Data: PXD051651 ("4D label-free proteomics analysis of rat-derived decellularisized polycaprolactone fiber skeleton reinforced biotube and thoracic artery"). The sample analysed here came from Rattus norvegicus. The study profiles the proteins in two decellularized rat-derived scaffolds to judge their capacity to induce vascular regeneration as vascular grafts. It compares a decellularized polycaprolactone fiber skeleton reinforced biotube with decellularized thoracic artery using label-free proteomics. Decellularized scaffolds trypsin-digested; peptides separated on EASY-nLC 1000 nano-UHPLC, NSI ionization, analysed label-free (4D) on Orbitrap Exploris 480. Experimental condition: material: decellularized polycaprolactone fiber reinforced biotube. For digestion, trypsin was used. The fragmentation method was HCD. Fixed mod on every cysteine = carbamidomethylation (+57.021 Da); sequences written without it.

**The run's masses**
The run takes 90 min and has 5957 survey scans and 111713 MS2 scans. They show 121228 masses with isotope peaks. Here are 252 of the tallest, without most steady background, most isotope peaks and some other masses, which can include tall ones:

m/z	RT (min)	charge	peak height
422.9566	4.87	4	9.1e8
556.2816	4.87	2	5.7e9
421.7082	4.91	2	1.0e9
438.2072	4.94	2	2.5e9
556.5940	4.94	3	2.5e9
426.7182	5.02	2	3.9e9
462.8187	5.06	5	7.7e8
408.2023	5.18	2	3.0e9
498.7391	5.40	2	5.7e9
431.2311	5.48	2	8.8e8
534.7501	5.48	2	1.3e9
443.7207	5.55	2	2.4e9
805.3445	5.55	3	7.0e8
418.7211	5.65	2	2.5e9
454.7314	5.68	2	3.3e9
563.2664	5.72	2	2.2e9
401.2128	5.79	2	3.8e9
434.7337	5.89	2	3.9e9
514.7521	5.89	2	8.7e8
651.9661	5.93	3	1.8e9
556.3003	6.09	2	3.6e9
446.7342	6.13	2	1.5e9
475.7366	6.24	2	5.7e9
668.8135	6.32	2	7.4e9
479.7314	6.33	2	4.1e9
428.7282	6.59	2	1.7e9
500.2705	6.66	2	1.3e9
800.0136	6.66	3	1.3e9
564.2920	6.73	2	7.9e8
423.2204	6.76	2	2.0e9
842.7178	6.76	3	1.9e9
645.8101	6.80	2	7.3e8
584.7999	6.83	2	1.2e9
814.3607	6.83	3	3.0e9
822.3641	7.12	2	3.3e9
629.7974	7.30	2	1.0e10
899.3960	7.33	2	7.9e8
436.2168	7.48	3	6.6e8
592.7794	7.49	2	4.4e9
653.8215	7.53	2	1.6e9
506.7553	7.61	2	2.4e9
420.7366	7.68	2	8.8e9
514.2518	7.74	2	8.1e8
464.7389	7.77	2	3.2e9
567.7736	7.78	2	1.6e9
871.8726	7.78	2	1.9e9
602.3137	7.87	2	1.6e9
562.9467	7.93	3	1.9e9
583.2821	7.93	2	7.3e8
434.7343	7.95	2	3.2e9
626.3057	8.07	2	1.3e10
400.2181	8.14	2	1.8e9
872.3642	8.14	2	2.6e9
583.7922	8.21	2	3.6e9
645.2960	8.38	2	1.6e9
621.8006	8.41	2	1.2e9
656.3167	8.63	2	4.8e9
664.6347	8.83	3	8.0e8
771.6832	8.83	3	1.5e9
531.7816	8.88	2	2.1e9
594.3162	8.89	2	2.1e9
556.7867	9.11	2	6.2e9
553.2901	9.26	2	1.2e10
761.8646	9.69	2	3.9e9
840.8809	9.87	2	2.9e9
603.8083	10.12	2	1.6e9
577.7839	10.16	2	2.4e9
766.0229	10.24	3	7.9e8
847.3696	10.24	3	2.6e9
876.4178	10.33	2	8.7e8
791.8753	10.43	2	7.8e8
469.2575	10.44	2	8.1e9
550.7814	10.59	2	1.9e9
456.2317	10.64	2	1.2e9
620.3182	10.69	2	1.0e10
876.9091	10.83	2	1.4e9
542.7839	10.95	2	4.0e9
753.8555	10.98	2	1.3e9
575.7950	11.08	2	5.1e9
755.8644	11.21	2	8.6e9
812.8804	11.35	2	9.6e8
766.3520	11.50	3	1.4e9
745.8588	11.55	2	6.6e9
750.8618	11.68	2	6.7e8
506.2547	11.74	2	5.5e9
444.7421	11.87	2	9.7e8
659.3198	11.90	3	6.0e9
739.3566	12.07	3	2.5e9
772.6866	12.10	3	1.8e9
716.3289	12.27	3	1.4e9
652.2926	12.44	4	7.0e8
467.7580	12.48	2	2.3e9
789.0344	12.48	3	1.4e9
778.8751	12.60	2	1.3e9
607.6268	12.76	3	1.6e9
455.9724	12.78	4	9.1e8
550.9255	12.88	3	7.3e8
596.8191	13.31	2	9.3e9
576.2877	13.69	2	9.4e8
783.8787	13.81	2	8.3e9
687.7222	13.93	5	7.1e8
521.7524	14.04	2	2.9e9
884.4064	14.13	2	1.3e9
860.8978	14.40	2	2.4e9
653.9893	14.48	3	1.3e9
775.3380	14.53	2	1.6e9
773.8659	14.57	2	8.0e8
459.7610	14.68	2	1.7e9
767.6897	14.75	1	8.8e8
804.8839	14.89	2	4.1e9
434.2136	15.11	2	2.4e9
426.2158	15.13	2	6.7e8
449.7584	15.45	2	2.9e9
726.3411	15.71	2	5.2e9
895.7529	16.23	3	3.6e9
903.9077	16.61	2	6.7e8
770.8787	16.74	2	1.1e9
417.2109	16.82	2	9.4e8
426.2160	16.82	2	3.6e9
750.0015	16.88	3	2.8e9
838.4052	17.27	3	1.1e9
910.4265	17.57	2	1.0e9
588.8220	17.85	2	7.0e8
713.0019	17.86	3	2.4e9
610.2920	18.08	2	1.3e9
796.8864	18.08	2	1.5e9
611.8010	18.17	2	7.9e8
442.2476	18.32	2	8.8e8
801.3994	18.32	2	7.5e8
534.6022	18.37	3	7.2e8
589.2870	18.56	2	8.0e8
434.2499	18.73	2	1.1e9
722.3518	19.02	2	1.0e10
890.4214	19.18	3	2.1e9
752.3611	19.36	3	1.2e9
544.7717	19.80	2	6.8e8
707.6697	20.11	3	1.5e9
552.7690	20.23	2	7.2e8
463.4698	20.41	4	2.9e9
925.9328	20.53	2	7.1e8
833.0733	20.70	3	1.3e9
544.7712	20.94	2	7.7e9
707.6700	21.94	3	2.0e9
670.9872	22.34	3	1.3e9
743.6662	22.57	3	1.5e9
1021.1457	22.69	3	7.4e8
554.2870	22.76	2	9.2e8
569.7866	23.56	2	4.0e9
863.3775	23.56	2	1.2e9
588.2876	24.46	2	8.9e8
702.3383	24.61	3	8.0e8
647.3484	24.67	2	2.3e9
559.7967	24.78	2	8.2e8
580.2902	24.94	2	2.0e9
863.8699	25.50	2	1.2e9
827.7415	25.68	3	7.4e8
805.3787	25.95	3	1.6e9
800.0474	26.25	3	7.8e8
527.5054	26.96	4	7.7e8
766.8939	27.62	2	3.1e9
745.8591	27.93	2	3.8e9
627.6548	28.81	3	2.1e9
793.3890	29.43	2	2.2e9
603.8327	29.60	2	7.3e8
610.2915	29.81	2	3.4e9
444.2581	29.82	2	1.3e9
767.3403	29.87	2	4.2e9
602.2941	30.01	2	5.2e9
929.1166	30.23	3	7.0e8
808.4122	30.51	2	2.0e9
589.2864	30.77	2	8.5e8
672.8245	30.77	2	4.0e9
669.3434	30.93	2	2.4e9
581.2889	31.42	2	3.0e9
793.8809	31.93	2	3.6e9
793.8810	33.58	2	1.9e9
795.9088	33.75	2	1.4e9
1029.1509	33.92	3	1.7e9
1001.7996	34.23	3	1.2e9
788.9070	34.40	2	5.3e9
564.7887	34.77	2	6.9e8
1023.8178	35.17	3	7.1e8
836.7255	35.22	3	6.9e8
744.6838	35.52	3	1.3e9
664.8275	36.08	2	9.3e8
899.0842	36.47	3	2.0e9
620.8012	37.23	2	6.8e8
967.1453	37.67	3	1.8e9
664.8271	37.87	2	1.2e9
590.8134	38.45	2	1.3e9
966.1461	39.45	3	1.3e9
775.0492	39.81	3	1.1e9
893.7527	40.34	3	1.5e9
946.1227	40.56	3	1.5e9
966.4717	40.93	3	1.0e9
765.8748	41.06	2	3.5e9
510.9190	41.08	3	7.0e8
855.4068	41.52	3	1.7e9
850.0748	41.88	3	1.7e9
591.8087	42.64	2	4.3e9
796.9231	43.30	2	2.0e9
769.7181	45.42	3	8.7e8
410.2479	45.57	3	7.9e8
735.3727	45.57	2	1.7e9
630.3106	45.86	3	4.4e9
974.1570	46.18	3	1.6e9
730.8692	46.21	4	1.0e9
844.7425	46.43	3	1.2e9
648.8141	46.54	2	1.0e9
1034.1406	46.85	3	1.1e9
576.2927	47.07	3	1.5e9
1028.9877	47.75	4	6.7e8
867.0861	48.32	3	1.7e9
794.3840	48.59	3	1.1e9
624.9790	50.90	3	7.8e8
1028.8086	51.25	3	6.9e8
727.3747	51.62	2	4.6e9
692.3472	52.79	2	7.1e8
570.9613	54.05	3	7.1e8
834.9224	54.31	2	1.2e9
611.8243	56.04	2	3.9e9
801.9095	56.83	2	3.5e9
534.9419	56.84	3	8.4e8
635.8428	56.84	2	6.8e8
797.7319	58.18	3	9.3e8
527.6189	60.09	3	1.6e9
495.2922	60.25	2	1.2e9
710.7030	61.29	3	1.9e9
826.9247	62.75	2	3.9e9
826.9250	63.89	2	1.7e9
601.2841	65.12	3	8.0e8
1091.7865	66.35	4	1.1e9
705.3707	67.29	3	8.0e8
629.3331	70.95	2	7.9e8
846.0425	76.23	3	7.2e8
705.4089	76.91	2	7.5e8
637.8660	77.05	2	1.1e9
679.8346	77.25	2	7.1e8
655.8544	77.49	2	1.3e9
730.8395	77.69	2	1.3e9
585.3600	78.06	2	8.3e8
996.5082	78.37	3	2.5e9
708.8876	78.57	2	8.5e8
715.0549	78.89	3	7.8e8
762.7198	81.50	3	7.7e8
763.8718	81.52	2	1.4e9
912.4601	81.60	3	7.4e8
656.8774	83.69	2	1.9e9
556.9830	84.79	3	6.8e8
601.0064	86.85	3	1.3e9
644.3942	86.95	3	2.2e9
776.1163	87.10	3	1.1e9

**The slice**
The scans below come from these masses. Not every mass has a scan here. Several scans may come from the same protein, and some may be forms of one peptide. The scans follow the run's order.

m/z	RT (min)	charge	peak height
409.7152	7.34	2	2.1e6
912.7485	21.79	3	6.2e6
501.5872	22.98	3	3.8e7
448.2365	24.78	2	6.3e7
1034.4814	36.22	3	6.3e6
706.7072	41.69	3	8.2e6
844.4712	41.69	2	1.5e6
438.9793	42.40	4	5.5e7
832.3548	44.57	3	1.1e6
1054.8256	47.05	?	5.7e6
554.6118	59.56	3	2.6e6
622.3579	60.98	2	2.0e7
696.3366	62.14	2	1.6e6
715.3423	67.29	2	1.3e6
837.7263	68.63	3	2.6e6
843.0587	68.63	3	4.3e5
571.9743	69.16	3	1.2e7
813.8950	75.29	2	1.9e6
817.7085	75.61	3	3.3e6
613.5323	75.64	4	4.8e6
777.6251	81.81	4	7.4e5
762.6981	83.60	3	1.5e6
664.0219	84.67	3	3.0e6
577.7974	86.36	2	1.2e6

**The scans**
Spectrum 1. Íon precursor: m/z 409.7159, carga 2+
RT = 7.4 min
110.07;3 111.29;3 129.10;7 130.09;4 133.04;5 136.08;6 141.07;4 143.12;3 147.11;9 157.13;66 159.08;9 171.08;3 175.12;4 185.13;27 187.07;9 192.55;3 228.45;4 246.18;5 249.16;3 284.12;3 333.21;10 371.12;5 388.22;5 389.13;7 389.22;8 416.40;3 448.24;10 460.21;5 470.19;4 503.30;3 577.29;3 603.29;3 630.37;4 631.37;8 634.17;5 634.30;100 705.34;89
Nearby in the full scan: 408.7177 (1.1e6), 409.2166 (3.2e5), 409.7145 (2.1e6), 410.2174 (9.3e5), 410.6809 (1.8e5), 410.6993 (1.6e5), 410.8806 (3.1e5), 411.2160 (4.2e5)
Annotated peaks: 129.10: y1-H2O, 130.09: y1-NH3, 147.11: y1, 157.13: a2, 159.08: internal GE-CO, 185.13: b2, 187.07: internal GE, 246.18: y2, 333.21: y3, 389.13: internal GEDS, 448.24: y4, 634.30: y6, 705.34: y7
ID: LAGEDSVK (0.99)
Protein: Solute carrier family 43, member 3 (Slc43a3, A0ABK0LPJ3)

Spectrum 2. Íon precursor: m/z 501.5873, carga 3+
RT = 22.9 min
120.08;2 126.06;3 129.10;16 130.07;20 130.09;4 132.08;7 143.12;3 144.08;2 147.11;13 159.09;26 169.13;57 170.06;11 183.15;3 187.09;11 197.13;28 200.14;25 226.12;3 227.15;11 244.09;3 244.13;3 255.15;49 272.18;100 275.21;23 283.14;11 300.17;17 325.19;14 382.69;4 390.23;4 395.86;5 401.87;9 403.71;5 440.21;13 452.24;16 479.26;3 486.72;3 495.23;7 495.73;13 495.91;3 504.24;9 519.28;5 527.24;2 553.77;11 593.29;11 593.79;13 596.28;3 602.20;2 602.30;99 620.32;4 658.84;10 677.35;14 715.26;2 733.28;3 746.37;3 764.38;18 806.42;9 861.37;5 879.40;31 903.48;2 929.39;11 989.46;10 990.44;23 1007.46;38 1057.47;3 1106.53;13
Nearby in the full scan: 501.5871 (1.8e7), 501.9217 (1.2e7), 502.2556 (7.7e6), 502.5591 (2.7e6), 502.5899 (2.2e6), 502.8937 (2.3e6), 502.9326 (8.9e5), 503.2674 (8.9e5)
Annotated peaks: 129.10: y1-H2O, 130.09: y1-NH3, 147.11: y1, 159.09: immonium W, 169.13: internal PV-CO, 197.13: internal PV, 244.09: internal QD, 244.13: internal DK, 272.18: a2, 275.21: y2, 300.17: b2, 325.19: internal PVQ, 382.69: y7^2, 390.23: y3, 401.87: y11^3, 440.21: internal PVQD, 495.23: y9-H2O^2, 495.73: y9-NH3^2, 495.91: parent-NH3^3, 504.24: y9^2, 519.28: y4, 527.24: internal PVQDS, 553.77: y10^2, 593.29: y11-H2O^2, 593.79: y11-NH3^2, 602.30: y11^2, 620.32: y5, 658.84: y12^2, 677.35: y6, 746.37: y7-H2O, 764.38: y7, 879.40: y8, 989.46: y9-H2O, 990.44: y9-NH3, 1007.46: y9, 1106.53: y10
ID: WLPVQDSGTEDKK (0.99)
Protein: Signal peptidase complex subunit 1 (Spcs1, D3ZFK5)

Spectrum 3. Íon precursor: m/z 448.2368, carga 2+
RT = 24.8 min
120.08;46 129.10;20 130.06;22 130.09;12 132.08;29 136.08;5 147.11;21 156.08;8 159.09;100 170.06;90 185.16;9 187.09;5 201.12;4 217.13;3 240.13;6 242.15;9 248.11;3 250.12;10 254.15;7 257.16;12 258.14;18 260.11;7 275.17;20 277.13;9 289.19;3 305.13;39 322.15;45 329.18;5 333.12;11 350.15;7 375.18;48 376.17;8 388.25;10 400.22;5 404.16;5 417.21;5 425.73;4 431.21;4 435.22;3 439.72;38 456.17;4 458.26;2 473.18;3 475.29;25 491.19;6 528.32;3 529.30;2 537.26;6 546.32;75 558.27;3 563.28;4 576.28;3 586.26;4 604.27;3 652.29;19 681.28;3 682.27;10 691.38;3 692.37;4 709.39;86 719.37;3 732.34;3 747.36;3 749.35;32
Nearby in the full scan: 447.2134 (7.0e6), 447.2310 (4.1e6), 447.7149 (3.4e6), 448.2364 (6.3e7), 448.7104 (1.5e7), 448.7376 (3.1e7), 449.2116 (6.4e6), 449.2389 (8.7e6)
Annotated peaks: 129.10: y1-H2O, 130.09: y1-NH3, 136.08: immonium Y, 147.11: y1, 159.09: immonium W, 201.12: internal SL, 242.15: internal LQ, 257.16: y2-H2O, 258.14: y2-NH3, 275.17: y2, 322.15: a2, 329.18: internal SLQ, 350.15: b2, 388.25: y3, 400.22: internal ASLQ, 435.22: internal YASL, 439.72: parent-NH3^2, 458.26: y4-NH3, 475.29: y4, 528.32: y5-H2O, 529.30: y5-NH3, 546.32: y5, 691.38: y6-H2O, 692.37: y6-NH3, 709.39: y6, 732.34: b6-NH3
ID: WYASLQK (0.99)
Protein: Translocator protein (Tspo, P16257)

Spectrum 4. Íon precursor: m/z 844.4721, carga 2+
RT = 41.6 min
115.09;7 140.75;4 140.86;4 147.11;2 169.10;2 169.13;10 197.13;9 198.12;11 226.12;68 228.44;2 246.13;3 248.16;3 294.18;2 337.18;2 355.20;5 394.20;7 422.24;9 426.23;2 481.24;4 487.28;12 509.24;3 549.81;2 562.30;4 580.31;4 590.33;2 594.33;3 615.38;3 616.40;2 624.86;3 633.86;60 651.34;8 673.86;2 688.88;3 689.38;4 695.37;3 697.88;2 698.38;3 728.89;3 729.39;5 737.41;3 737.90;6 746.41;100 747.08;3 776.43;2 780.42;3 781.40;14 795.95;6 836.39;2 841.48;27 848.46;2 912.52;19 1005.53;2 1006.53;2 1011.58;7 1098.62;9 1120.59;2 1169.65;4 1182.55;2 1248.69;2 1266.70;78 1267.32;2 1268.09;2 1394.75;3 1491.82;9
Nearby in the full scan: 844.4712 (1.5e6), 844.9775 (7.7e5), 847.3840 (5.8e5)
Annotated peaks: 147.11: y1, 169.10: internal PA, 169.13: a2, 197.13: b2, 198.12: internal PQ-CO, 226.12: internal PQ, 248.16: y2, 294.18: b3, 337.18: internal PEK-H2O, 355.20: internal PEK, 422.24: b4, 426.23: internal APEK, 481.24: internal PQPAS, 487.28: y5, 549.81: y11^2, 580.31: internal PQPASV, 590.33: b6, 594.33: internal PEKPAA, 615.38: y6, 624.86: y13-H2O^2, 633.86: y13^2, 688.88: y14-H2O^2, 689.38: y14-NH3^2, 697.88: y14^2, 698.38: y14^2 isotope, 737.41: y15-H2O^2, 737.90: y15-NH3^2, 746.41: y15^2, 776.43: b8, 795.95: y16^2, 841.48: y8, 912.52: y9, 1011.58: y10, 1098.62: y11, 1169.65: y12, 1248.69: y13-H2O, 1266.70: y13, 1394.75: y14, 1491.82: y15
ID: PVPQPASVAPEKPAATK (0.99)
Protein: Histone H1.1 (H1-1, D4A3K5)

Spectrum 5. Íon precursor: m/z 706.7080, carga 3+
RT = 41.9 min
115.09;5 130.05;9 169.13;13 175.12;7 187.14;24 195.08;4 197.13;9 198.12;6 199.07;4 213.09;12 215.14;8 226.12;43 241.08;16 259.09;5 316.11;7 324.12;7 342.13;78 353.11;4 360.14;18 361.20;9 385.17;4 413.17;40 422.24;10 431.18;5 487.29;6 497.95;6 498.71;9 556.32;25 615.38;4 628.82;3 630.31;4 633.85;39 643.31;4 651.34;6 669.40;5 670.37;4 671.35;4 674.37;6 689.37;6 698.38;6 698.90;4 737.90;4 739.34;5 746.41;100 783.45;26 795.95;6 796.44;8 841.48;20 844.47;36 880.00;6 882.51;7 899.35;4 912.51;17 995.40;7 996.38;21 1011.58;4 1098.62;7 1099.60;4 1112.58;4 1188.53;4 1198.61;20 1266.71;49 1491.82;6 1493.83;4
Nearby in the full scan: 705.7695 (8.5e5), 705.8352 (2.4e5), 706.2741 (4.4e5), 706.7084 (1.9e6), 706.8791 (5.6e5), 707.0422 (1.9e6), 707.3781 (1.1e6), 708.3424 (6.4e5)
Against scan 4, the neutral mass is about 430.17 Da heavier. The two peak together, so the shorter may have broken off the longer in the ion source. Shared peaks include that scan's y9, y10, y11, y13, y13^2, y15, y15^2 and y16^2.
Annotated peaks: 130.05: b1, 169.13: internal PV-CO, 197.13: internal PV, 198.12: internal PQ-CO, 226.12: internal PQ, 241.08: b2-H2O, 259.09: b2, 342.13: b3-H2O, 360.14: b3, 413.17: b4-H2O, 422.24: internal PVPQ, 431.18: b4, 487.29: y5, 615.38: y6, 633.85: y13^2, 689.37: y14-NH3^2, 737.90: y15-NH3^2, 746.41: y15^2, 795.95: y16^2, 796.44: y16^2 isotope, 841.48: y8, 844.47: y17^2, 880.00: y18^2, 912.51: y9, 1011.58: y10, 1098.62: y11, 1266.71: y13, 1491.82: y15
ID: [+42.0106]-SETAPVPQPASVAPEKPAATK (0.99)
Protein: Histone H1.1 (H1-1, D4A3K5)

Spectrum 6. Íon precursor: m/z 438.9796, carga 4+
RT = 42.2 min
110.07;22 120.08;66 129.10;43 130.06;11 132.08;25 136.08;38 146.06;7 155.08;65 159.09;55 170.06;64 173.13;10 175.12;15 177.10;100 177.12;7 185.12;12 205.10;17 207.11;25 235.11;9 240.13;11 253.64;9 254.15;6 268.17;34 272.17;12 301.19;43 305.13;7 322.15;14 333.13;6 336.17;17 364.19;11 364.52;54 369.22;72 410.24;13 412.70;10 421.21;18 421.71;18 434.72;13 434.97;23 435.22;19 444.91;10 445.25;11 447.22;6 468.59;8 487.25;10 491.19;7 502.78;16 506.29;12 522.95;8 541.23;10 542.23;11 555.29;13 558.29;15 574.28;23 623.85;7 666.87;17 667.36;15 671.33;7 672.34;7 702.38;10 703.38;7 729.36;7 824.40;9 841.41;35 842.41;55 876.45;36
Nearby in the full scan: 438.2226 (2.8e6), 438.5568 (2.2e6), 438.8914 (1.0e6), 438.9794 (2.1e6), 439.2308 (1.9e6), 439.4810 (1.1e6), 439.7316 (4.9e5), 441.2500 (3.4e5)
Annotated peaks: 110.07: immonium H, 136.08: immonium Y, 159.09: immonium W, 175.12: y1, 185.12: y3^2, 253.64: y4^2, 272.17: y2, 322.15: a2, 369.22: y3, 434.72: parent-NH3^4, 434.97: parent-NH3^4 isotope, 435.22: internal YASL, 444.91: y11^3, 468.59: y12^3, 502.78: y8^2, 506.29: y4, 522.95: y13^3, 558.29: y9-NH3^2, 666.87: y11^2, 702.38: y12^2, 876.45: y7
ID: WYASLQKPSWHPPR (0.99)
Protein: Translocator protein (Tspo, P16257)

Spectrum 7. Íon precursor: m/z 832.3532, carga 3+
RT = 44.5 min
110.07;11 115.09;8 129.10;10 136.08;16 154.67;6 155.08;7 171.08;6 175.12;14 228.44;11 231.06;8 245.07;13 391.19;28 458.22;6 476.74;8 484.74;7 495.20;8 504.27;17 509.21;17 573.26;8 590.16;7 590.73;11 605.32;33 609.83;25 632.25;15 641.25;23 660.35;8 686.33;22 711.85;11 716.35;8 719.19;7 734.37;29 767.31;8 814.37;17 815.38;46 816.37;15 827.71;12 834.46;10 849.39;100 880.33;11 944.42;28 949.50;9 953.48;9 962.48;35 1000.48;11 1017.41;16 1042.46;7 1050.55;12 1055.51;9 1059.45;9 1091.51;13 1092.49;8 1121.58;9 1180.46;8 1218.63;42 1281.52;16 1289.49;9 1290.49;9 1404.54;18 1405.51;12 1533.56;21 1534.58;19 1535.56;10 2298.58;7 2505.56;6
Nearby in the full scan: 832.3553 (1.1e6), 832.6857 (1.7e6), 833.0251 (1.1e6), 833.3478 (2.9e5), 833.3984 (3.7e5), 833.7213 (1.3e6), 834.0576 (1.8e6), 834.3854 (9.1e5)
Annotated peaks: 175.12: y1, 231.06: internal DD, 245.07: internal ED, 391.19: y3, 458.22: b4, 504.27: y4, 573.26: b5, 605.32: y5, 686.33: b6, 716.35: y6-H2O, 734.37: y6, 767.31: y13-H2O^2, 815.38: b7, 849.39: y7, 944.42: b8, 962.48: y8, 1059.45: b9, 1091.51: y9, 1289.49: b11, 1290.49: b11 isotope, 1404.54: b12, 1533.56: b13, 1534.58: y13-NH3
ID: KAEEDLEEDDDDELDETLSER (0.99)
Protein: Mitochondrial import receptor subunit TOM22 homolog (Tomm22, Q75Q41)

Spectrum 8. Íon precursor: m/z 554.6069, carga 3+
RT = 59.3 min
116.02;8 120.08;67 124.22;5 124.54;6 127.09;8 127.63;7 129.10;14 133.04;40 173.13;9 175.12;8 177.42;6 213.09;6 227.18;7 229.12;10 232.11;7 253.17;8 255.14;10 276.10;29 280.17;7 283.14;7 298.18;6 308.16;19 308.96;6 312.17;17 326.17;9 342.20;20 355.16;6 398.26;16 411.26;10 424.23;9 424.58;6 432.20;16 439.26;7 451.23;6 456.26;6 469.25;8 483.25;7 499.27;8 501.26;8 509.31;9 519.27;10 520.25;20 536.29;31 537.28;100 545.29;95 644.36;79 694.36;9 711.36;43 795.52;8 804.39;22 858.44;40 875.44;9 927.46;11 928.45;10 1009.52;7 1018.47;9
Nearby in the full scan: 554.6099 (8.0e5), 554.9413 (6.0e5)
Annotated peaks: 120.08: immonium F, 133.04: immonium C(cam), 229.12: internal LD, 276.10: y2, 355.16: internal PQE, 432.20: y3, 483.25: b4, 545.29: y4, 644.36: y5, 711.36: b6, 804.39: y6, 858.44: b7, 1018.47: b8
ID: KPQELDFCVLRPC (0.99)
Protein: ADAM metallopeptidase with thrombospondin type 1 motif, 15 (Adamts15, D3ZXM1)

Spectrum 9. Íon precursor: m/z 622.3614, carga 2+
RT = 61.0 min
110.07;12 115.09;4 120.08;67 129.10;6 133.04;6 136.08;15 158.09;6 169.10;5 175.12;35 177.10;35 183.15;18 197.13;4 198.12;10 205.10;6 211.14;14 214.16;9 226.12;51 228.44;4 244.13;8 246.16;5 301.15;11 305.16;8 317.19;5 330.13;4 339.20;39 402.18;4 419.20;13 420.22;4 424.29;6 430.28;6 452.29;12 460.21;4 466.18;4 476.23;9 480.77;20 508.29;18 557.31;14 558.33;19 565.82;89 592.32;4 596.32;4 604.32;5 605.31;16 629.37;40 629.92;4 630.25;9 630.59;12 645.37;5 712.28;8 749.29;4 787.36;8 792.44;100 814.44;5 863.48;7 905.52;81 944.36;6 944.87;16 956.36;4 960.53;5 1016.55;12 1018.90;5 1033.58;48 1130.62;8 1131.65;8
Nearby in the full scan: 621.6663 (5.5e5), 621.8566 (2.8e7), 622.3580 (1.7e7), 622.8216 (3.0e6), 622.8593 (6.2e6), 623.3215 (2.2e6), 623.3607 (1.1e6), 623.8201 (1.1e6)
Annotated peaks: 136.08: immonium Y, 158.09: y1-NH3, 175.12: y1, 183.15: a2, 198.12: internal PQ-CO, 211.14: b2, 226.12: internal PQ, 246.16: y2, 317.19: y3, 339.20: b3, 424.29: a4, 430.28: y4, 452.29: b4, 557.31: y10-NH3^2, 558.33: y5, 565.82: y10^2, 629.37: y6, 792.44: y7, 814.44: b7, 905.52: y8, 1016.55: y9-NH3, 1033.58: y9, 1130.62: y10
ID: LPQIYAQLAAR (0.99)
Protein: Solute carrier family 66 member 3 (Slc66a3, G3V6N5)

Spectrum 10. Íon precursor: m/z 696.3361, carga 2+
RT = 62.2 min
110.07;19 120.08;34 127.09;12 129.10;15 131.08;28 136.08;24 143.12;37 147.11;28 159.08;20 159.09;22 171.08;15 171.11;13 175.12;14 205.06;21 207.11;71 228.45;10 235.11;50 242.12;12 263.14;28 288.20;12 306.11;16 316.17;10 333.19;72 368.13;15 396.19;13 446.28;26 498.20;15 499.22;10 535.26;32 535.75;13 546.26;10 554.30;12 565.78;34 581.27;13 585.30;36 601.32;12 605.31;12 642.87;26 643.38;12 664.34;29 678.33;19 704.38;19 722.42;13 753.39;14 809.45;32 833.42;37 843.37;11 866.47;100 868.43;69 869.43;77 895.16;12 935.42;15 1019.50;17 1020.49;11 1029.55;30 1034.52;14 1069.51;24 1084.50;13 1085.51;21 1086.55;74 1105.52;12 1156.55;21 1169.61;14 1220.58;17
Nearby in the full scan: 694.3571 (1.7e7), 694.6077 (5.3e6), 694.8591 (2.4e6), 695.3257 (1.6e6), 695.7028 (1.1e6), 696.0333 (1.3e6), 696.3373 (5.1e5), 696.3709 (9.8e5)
Annotated peaks: 129.10: y1-H2O, 131.08: a2, 136.08: immonium Y, 147.11: y1, 159.08: b2, 159.09: immonium W, 242.12: b3-CH4SO, 306.11: b3, 316.17: y2-NH3, 333.19: y2, 368.13: internal M[+15.9949]GY, 446.28: y3, 664.34: parent-CH4SO^2, 722.42: y5, 809.45: y6, 866.47: y7, 1029.55: y8, 1086.55: y9
ID: SAM[+15.9949]GYGSYIIWK (0.99)
Protein: Translocator protein (Tspo, P16257)

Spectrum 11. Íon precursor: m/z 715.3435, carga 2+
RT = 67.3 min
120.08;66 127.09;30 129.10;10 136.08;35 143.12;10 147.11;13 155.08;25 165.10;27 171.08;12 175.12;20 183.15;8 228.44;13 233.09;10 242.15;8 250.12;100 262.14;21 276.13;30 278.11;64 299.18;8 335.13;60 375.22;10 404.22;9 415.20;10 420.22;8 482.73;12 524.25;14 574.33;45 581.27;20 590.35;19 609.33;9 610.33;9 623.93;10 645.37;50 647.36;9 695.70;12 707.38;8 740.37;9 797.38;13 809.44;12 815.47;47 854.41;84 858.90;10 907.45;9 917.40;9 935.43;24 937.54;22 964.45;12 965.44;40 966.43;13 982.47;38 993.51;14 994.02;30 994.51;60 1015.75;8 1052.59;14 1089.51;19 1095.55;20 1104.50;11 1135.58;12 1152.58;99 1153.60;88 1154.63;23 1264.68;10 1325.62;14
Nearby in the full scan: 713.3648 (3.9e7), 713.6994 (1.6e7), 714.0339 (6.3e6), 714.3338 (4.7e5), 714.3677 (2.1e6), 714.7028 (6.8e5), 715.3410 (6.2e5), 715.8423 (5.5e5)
Annotated peaks: 120.08: immonium F, 129.10: y1-H2O, 136.08: immonium Y, 147.11: y1, 250.12: a2, 262.14: y2, 278.11: b2, 335.13: b3, 375.22: y3, 482.73: y9-H2O^2, 609.33: y5, 740.37: y6, 797.38: y7, 854.41: y8, 964.45: y9-H2O, 965.44: y9-NH3, 982.47: y9, 1095.55: y10, 1152.58: y11
ID: NYGLQGGMSFLDK (0.99)
Protein: Atlastin-3 (Atl3, Q0ZHH6)

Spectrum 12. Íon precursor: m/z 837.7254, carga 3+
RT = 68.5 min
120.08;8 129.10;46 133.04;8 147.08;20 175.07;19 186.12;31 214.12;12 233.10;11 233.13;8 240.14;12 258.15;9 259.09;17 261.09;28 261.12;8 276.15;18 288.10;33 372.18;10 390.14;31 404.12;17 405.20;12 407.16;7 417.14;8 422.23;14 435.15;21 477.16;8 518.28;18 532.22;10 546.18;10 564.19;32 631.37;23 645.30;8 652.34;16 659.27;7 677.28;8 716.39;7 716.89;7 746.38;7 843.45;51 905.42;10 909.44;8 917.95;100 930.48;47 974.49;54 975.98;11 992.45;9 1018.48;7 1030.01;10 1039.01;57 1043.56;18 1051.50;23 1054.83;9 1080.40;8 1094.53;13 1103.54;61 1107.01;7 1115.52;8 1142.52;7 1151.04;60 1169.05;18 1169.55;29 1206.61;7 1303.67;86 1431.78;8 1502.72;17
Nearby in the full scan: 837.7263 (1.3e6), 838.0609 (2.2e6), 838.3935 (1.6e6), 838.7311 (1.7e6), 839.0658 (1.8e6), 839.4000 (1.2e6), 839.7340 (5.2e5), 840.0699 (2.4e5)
Annotated peaks: 129.10: y1-H2O, 133.04: immonium C(cam), 147.08: a2, 175.07: b2, 233.10: internal ME-CO, 233.13: internal PY-CO, 258.15: y2-H2O, 259.09: internal EE, 261.09: internal ME, 261.12: internal PY, 276.15: y2, 288.10: b3-H2O, 372.18: internal EEI, 390.14: internal MEE, 404.12: internal CGGE, 405.20: y3, 407.16: a4, 417.14: b4-H2O, 422.23: y7^2, 435.15: b4, 518.28: y4, 546.18: b5-H2O, 564.19: b5, 631.37: y5, 652.34: y11^2, 659.27: b6-H2O, 677.28: b6, 716.39: y12^2, 716.89: y12^2 isotope, 746.38: y6, 843.45: y7, 909.44: y16-NH3^2, 917.95: y16^2, 930.48: y8, 974.49: y17^2, 1030.01: y18-H2O^2, 1039.01: y18^2, 1043.56: y9, 1080.40: b10, 1094.53: y19-H2O^2, 1103.54: y19^2, 1169.05: y20^2, 1169.55: y20^2 isotope, 1206.61: y10, 1303.67: y11, 1431.78: y12
ID: SSMEEICGGEKPYLSPDILEEK (0.99)
Protein: Atlastin-3 (Atl3, Q0ZHH6)

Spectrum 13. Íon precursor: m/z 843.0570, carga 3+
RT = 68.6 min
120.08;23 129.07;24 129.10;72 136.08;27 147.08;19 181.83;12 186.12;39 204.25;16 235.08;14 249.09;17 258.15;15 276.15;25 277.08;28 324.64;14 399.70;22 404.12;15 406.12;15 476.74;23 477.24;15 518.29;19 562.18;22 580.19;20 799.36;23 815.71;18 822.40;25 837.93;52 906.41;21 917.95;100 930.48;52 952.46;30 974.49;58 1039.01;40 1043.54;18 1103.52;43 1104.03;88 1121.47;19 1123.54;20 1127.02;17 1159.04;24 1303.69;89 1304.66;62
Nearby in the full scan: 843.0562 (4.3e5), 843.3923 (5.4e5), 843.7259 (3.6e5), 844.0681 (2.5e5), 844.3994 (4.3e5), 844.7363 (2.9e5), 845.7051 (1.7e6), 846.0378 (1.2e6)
Compared with scan 12, the neutral mass is about 15.99 Da heavier. Shared peaks include that scan's y4, y8, y9, y11, y16^2, y17^2, y18^2 and y19^2. Moved by the same mass: scan 12's b5 to 580.19.
Annotated peaks: 129.10: y1-H2O, 136.08: immonium Y, 147.08: a2, 235.08: internal SM[+15.9949], 249.09: internal M[+15.9949]E-CO, 258.15: y2-H2O, 276.15: y2, 277.08: internal M[+15.9949]E, 404.12: internal CGGE, 406.12: internal M[+15.9949]EE, 518.29: y4, 562.18: b5-H2O, 580.19: b5, 799.36: b14^2, 837.93: y15^2, 917.95: y16^2, 930.48: y8, 974.49: y17^2, 1039.01: y18^2, 1043.54: y9, 1103.52: y19^2, 1104.03: y19^2 isotope, 1303.69: y11
ID: SSM[+15.9949]EEICGGEKPYLSPDILEEK (0.90)
Protein: Atlastin-3 (Atl3, Q0ZHH6)

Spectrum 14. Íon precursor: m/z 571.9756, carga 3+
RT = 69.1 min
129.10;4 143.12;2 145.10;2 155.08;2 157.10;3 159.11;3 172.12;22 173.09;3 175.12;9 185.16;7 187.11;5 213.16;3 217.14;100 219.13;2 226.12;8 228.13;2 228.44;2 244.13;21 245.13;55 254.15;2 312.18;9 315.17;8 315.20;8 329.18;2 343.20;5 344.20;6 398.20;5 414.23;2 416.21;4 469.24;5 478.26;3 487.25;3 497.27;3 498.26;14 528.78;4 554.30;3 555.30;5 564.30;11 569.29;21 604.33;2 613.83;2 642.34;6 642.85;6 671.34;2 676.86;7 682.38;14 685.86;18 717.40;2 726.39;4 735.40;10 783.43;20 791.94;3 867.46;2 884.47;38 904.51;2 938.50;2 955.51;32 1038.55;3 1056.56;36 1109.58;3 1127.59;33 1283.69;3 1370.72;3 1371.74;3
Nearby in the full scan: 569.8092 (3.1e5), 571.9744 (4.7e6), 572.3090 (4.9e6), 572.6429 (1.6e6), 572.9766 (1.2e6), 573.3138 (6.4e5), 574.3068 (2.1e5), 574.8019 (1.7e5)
Annotated peaks: 129.10: internal GV-CO, 145.10: internal AT-CO, 155.08: internal AT-H2O, 157.10: internal GV, 159.11: internal VS-CO, 173.09: internal AT, 175.12: y1, 185.16: internal LV-CO, 187.11: internal VS, 213.16: internal LV, 217.14: a2, 226.12: internal VSG-H2O, 228.13: internal GVA, 244.13: internal VSG, 245.13: b2, 312.18: y2, 315.17: internal SGVA, 329.18: internal GVAT, 343.20: internal VSGV, 344.20: b3, 478.26: y8^2, 498.26: y3, 528.78: y9^2, 555.30: y10-H2O^2, 564.30: y10^2, 569.29: y4, 613.83: y11^2, 642.34: y12^2, 642.85: y12^2 isotope, 676.86: y13-H2O^2, 682.38: y5, 685.86: y13^2, 726.39: y14-H2O^2, 735.40: y14^2, 783.43: y6, 791.94: y15^2, 884.47: y7, 955.51: y8, 1038.55: y9-H2O, 1056.56: y9, 1109.58: y10-H2O, 1127.59: y10, 1283.69: y12, 1370.72: y13, 1371.74: y13 isotope
ID: MLVSGVATATTLAWHR (0.99)
Protein: Translocator protein (Tspo, P16257)

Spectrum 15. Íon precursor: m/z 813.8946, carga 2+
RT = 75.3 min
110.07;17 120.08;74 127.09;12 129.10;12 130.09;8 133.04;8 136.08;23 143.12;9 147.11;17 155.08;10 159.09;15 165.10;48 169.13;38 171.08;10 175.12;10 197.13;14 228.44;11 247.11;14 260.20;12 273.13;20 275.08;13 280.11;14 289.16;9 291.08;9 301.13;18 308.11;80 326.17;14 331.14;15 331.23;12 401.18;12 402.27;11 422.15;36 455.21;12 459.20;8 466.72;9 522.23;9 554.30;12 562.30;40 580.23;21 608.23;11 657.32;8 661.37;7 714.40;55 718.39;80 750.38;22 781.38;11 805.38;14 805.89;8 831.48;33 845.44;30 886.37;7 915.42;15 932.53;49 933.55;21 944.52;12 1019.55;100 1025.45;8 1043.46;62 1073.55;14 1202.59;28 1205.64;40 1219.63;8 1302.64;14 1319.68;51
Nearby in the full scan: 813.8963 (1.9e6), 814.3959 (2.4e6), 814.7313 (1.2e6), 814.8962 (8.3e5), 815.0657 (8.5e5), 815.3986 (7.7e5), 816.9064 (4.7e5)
Annotated peaks: 120.08: immonium F, 129.10: y1-H2O, 130.09: y1-NH3, 133.04: immonium C(cam), 147.11: y1, 159.09: immonium W, 260.20: y2, 273.13: internal NW-CO, 275.08: internal CN, 280.11: a2, 301.13: internal NW, 308.11: b2, 331.23: y3, 402.27: y4, 422.15: b3, 562.30: y5, 580.23: a4, 608.23: b4, 661.37: y6, 718.39: y7, 805.38: parent-NH3^2, 831.48: y8, 932.53: y9, 1019.55: y10, 1205.64: y11, 1302.64: y12-NH3, 1319.68: y12
ID: FCNWSTLGVCAALK (0.99)
Protein: Solute carrier family 66 member 3 (Slc66a3, G3V6N5)

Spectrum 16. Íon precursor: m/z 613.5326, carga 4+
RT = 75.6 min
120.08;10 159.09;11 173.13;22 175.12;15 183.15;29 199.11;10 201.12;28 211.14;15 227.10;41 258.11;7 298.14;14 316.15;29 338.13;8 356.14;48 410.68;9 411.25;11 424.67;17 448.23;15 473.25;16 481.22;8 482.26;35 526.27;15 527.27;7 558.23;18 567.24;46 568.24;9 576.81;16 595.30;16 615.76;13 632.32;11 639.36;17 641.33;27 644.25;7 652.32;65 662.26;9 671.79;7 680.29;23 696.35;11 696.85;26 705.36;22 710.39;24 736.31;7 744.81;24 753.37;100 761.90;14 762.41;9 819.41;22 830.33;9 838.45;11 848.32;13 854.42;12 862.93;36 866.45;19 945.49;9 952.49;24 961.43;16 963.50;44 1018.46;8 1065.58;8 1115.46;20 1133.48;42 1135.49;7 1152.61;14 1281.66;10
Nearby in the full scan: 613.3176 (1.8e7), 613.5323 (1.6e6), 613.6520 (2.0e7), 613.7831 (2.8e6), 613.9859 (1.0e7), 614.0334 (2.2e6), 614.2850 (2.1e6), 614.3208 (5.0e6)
Annotated peaks: 120.08: immonium F, 159.09: immonium W, 175.12: y1, 183.15: internal PL-CO, 199.11: internal PE-CO, 211.14: internal PL, 227.10: internal PE, 338.13: internal PEE-H2O, 356.14: internal PEE, 424.67: b7^2, 448.23: y3, 473.25: y8-H2O^2, 481.22: b8^2, 482.26: y8^2, 558.23: b10-H2O^2, 567.24: b10^2, 595.30: y4, 615.76: b11^2, 644.25: b6-H2O, 652.32: y5, 662.26: b6, 680.29: b12^2, 744.81: b13^2, 753.37: y6, 830.33: b7-H2O, 866.45: y7, 945.49: y8-H2O, 961.43: b8, 963.50: y8, 1018.46: b9, 1115.46: b10-H2O, 1133.48: b10
ID: EHGHSNWLGDPEEPLTGFSWR (0.99)
Protein: Atlastin-3 (Atl3, Q0ZHH6)
Probable second peptide in the scan: LSDLQESINQALDHVR, 3+, precursor 613.32. Ions: 201.12: b2, 316.15: b3, 411.25: y3, 526.27: y4, 639.36: y5, 710.39: y6, 838.45: y7, 952.49: y8, 1065.58: y9, 1152.61: y10, 1281.66: y11

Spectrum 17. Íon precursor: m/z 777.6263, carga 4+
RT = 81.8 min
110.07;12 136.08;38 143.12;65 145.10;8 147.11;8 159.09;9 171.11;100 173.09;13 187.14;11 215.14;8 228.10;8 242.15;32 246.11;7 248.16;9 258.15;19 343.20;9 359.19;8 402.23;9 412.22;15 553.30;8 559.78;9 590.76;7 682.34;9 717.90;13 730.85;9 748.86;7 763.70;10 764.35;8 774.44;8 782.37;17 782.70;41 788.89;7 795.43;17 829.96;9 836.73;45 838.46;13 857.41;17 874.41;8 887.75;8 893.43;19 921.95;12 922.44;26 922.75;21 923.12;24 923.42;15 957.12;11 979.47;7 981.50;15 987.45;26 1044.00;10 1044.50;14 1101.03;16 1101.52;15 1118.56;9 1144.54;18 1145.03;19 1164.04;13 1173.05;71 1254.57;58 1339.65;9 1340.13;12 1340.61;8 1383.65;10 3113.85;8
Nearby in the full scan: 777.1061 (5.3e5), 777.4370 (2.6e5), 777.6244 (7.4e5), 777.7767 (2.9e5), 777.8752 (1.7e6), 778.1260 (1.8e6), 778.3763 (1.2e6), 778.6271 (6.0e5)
Annotated peaks: 110.07: immonium H, 136.08: immonium Y, 143.12: a2, 145.10: internal AT-CO, 147.11: y1, 159.09: immonium W, 171.11: b2, 173.09: internal AT, 228.10: internal TSG-H2O, 242.15: b3, 246.11: internal TSG, 248.16: y2, 258.15: internal SGL, 343.20: b4, 359.19: internal TSGL, 412.22: b5-H2O, 553.30: y5, 559.78: y9^2, 682.34: y6, 782.37: y20^3, 782.70: y20^3 isotope, 788.89: y13^2, 795.43: y7, 836.73: y21^3, 857.41: y14^2, 874.41: y22^3, 893.43: y23^3, 921.95: y15^2, 922.44: y24^3, 981.50: y8, 987.45: y16^2, 1044.00: y17^2, 1044.50: y17^2 isotope, 1101.03: y18^2, 1101.52: y9-NH3, 1118.56: y9, 1144.54: y19^2, 1164.04: y20-H2O^2, 1173.05: y20^2, 1254.57: y21^2, 1339.65: y23^2
ID: VAATSGLYGSNLMEHTEIDHWLEFSATK (0.99)
Protein: Bifunctional glutamate/proline--tRNA ligase (Eprs1, A0A8I6GJ92)

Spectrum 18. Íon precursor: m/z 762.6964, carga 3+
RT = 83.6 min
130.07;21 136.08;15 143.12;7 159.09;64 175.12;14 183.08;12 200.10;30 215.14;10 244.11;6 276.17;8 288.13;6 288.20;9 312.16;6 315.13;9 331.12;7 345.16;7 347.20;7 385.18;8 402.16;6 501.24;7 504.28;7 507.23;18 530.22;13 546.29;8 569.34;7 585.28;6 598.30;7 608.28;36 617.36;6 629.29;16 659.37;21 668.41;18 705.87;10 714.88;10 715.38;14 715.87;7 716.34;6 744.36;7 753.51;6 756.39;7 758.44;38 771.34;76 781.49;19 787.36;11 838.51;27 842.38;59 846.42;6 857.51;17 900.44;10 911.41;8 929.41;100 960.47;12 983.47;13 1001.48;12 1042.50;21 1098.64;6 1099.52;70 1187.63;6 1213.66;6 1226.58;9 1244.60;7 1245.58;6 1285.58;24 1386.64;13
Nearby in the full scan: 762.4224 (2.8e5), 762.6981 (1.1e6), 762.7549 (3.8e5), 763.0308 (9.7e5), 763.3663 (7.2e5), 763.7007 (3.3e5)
Annotated peaks: 136.08: immonium Y, 159.09: immonium W, 175.12: y1, 183.08: b2-NH3, 200.10: b2, 215.14: internal LT, 244.11: internal WG, 276.17: y2, 288.13: internal TW, 315.13: b3, 331.12: internal QDS, 345.16: internal TWG, 347.20: y3, 402.16: b4, 507.23: y4, 530.22: b6, 608.28: y5, 629.29: b7, 771.34: y6, 787.36: b9, 842.38: y7, 900.44: b10, 911.41: y8-H2O, 929.41: y8, 983.47: b11-H2O, 1001.48: b11, 1042.50: y9, 1099.52: y10, 1226.58: b13-H2O, 1244.60: b13, 1285.58: y11, 1386.64: y12
ID: AQDSGAVSALTWGLSAYTCATR (0.99)
Protein: Solute carrier family 66 member 3 (Slc66a3, G3V6N5)
Probable second peptide in the scan: RLGELVLGPYDNTVVLEELR, 3+, precursor 762.42. Ions: 288.20: y2, 546.29: y4, 659.37: y5, 668.41: b6, 758.44: y6, 781.49: b7, 838.51: b8, 857.51: y7, 1187.63: y10, 1213.66: b11

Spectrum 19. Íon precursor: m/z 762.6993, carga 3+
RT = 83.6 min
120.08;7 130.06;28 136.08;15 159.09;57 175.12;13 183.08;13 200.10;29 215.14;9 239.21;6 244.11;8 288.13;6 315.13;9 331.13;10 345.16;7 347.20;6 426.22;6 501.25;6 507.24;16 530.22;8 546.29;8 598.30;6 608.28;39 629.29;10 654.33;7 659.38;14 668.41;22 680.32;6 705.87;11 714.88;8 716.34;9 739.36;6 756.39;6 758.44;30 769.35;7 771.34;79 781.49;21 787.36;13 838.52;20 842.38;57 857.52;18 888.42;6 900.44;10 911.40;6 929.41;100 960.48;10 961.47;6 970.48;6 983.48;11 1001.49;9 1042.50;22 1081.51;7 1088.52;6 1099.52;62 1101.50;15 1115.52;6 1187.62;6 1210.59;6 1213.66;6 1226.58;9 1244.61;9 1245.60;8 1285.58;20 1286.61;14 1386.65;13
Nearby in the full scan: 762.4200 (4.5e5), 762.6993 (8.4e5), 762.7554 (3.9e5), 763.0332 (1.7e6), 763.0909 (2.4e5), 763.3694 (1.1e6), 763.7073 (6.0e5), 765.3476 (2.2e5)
The same precursor as scan 18 and at about the same time. Shared peaks include that scan's y5, y6, y7, y8, y9, y10, y11 and y12.
Annotated peaks: 136.08: immonium Y, 159.09: immonium W, 175.12: y1, 183.08: b2-NH3, 200.10: b2, 215.14: internal LT, 244.11: internal WG, 288.13: internal TW, 315.13: b3, 331.13: internal QDS, 347.20: y3, 507.24: y4, 530.22: b6, 608.28: y5, 629.29: b7, 769.35: b9-H2O, 771.34: y6, 787.36: b9, 842.38: y7, 900.44: b10, 911.40: y8-H2O, 929.41: y8, 983.48: b11-H2O, 1001.49: b11, 1042.50: y9, 1081.51: y10-H2O, 1099.52: y10, 1226.58: b13-H2O, 1285.58: y11, 1386.65: y12
ID: AQDSGAVSALTWGLSAYTCATR (0.99)
Protein: Solute carrier family 66 member 3 (Slc66a3, G3V6N5)
Probable second peptide in the scan: RLGELVLGPYDNTVVLEELR, 3+, precursor 762.42. Ions: 546.29: y4, 659.38: y5, 758.44: y6, 781.49: b7, 1213.66: b11

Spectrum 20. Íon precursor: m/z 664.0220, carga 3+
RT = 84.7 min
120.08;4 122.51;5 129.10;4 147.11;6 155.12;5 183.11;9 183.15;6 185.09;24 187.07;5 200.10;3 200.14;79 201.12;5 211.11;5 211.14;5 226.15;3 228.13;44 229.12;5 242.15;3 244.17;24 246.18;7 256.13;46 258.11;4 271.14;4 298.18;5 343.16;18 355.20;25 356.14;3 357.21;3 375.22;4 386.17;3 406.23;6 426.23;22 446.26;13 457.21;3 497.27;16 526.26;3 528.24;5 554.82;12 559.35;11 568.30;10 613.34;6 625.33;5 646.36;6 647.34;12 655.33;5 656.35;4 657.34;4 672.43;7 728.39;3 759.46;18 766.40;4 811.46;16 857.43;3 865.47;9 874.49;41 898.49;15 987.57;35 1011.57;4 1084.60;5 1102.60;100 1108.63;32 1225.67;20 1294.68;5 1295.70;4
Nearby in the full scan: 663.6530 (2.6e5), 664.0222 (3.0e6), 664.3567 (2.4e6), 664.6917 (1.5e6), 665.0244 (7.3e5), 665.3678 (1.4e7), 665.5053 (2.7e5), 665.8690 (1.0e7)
Annotated peaks: 129.10: y1-H2O, 147.11: y1, 185.09: b2, 200.10: internal AAG, 226.15: y2-H2O, 228.13: a3, 242.15: internal AAV, 244.17: y2, 256.13: b3, 258.11: internal AGE, 271.14: internal AAAG, 298.18: internal PLS, 355.20: b4, 356.14: internal PEE, 406.23: y7^2, 426.23: b5, 497.27: b6, 554.82: y10^2, 625.33: b8, 811.46: y7, 898.49: y8, 1011.57: y9, 1108.63: y10
ID: [+42.0106]-AAAVAAAGAGEPLSPEELVPK (0.99)
Protein: Mitochondrial import receptor subunit TOM22 homolog (Tomm22, Q75Q41)

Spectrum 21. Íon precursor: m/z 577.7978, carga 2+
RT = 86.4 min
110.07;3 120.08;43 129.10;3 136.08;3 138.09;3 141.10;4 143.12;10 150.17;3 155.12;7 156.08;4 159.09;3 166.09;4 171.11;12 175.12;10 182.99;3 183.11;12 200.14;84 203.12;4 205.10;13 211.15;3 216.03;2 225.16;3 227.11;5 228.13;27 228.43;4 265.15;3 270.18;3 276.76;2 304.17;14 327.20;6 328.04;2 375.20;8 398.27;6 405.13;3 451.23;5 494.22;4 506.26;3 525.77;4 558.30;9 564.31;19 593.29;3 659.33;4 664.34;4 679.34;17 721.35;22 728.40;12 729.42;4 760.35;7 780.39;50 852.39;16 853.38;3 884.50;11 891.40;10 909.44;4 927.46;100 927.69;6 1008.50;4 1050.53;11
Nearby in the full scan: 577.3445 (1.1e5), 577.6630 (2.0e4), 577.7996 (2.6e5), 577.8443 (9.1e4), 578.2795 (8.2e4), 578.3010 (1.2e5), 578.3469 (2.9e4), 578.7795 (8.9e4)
Annotated peaks: 120.08: immonium F, 175.12: y1, 200.14: a2, 228.13: b2, 304.17: y2, 375.20: b3, 451.23: y3, 564.31: y4, 679.34: y5, 780.39: y6, 909.44: y7-H2O, 927.46: y7
ID: NLFTDLFER (0.99)
Protein: Casein kinase I isoform gamma-1 (Csnk1g1, Q62761)

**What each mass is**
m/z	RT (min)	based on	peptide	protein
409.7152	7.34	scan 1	LAGEDSVK	Slc43a3
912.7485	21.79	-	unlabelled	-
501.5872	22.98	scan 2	WLPVQDSGTEDKK	Spcs1
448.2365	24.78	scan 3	WYASLQK	Tspo
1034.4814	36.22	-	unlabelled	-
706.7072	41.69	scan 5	[+42.0106]-SETAPVPQPASVAPEKPAATK	H1-1
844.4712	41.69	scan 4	PVPQPASVAPEKPAATK	H1-1
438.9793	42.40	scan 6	WYASLQKPSWHPPR	Tspo
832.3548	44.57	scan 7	KAEEDLEEDDDDELDETLSER	Tomm22
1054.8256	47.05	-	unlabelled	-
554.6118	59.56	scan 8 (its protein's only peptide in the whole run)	KPQELDFCVLRPC	Adamts15 (rests on one peptide)
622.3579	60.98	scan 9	LPQIYAQLAAR	Slc66a3
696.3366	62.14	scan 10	SAM[+15.9949]GYGSYIIWK	Tspo
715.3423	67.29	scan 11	NYGLQGGMSFLDK	Atl3
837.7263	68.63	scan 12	SSMEEICGGEKPYLSPDILEEK	Atl3
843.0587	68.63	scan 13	SSM[+15.9949]EEICGGEKPYLSPDILEEK	Atl3
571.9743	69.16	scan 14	MLVSGVATATTLAWHR	Tspo
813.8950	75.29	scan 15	FCNWSTLGVCAALK	Slc66a3
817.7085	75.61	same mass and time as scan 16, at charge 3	EHGHSNWLGDPEEPLTGFSWR	Atl3
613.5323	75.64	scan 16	EHGHSNWLGDPEEPLTGFSWR	Atl3
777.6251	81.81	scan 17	VAATSGLYGSNLMEHTEIDHWLEFSATK	Eprs1
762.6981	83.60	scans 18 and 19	AQDSGAVSALTWGLSAYTCATR	Slc66a3
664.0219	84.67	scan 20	[+42.0106]-AAAVAAAGAGEPLSPEELVPK	Tomm22
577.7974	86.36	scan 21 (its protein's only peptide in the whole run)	NLFTDLFER	Csnk1g1 (rests on one peptide)

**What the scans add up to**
- Scans 3, 6, 10 and 14: 4 peptides of Translocator protein (Tspo, P16257). These scans cover residues 33-46, 58-69 and 113-128 of its 169 residues.
- Scans 4 and 5: 2 peptides of Histone H1.1 (H1-1, D4A3K5). These scans cover residues 2-22 of its 214 residues.
- Scans 7 and 20: 2 peptides of Mitochondrial import receptor subunit TOM22 homolog (Tomm22, Q75Q41). These scans cover residues 2-22 and 27-47 of its 142 residues.
- Scans 9, 15, 18 and 19: 3 peptides of Solute carrier family 66 member 3 (Slc66a3, G3V6N5). These scans cover residues 8-32 and 139-160 of its 202 residues.
- Scans 11, 12, 13 and 16: 3 peptides of Atlastin-3 (Atl3, Q0ZHH6). These scans cover residues 89-109, 222-234 and 365-386 of its 541 residues.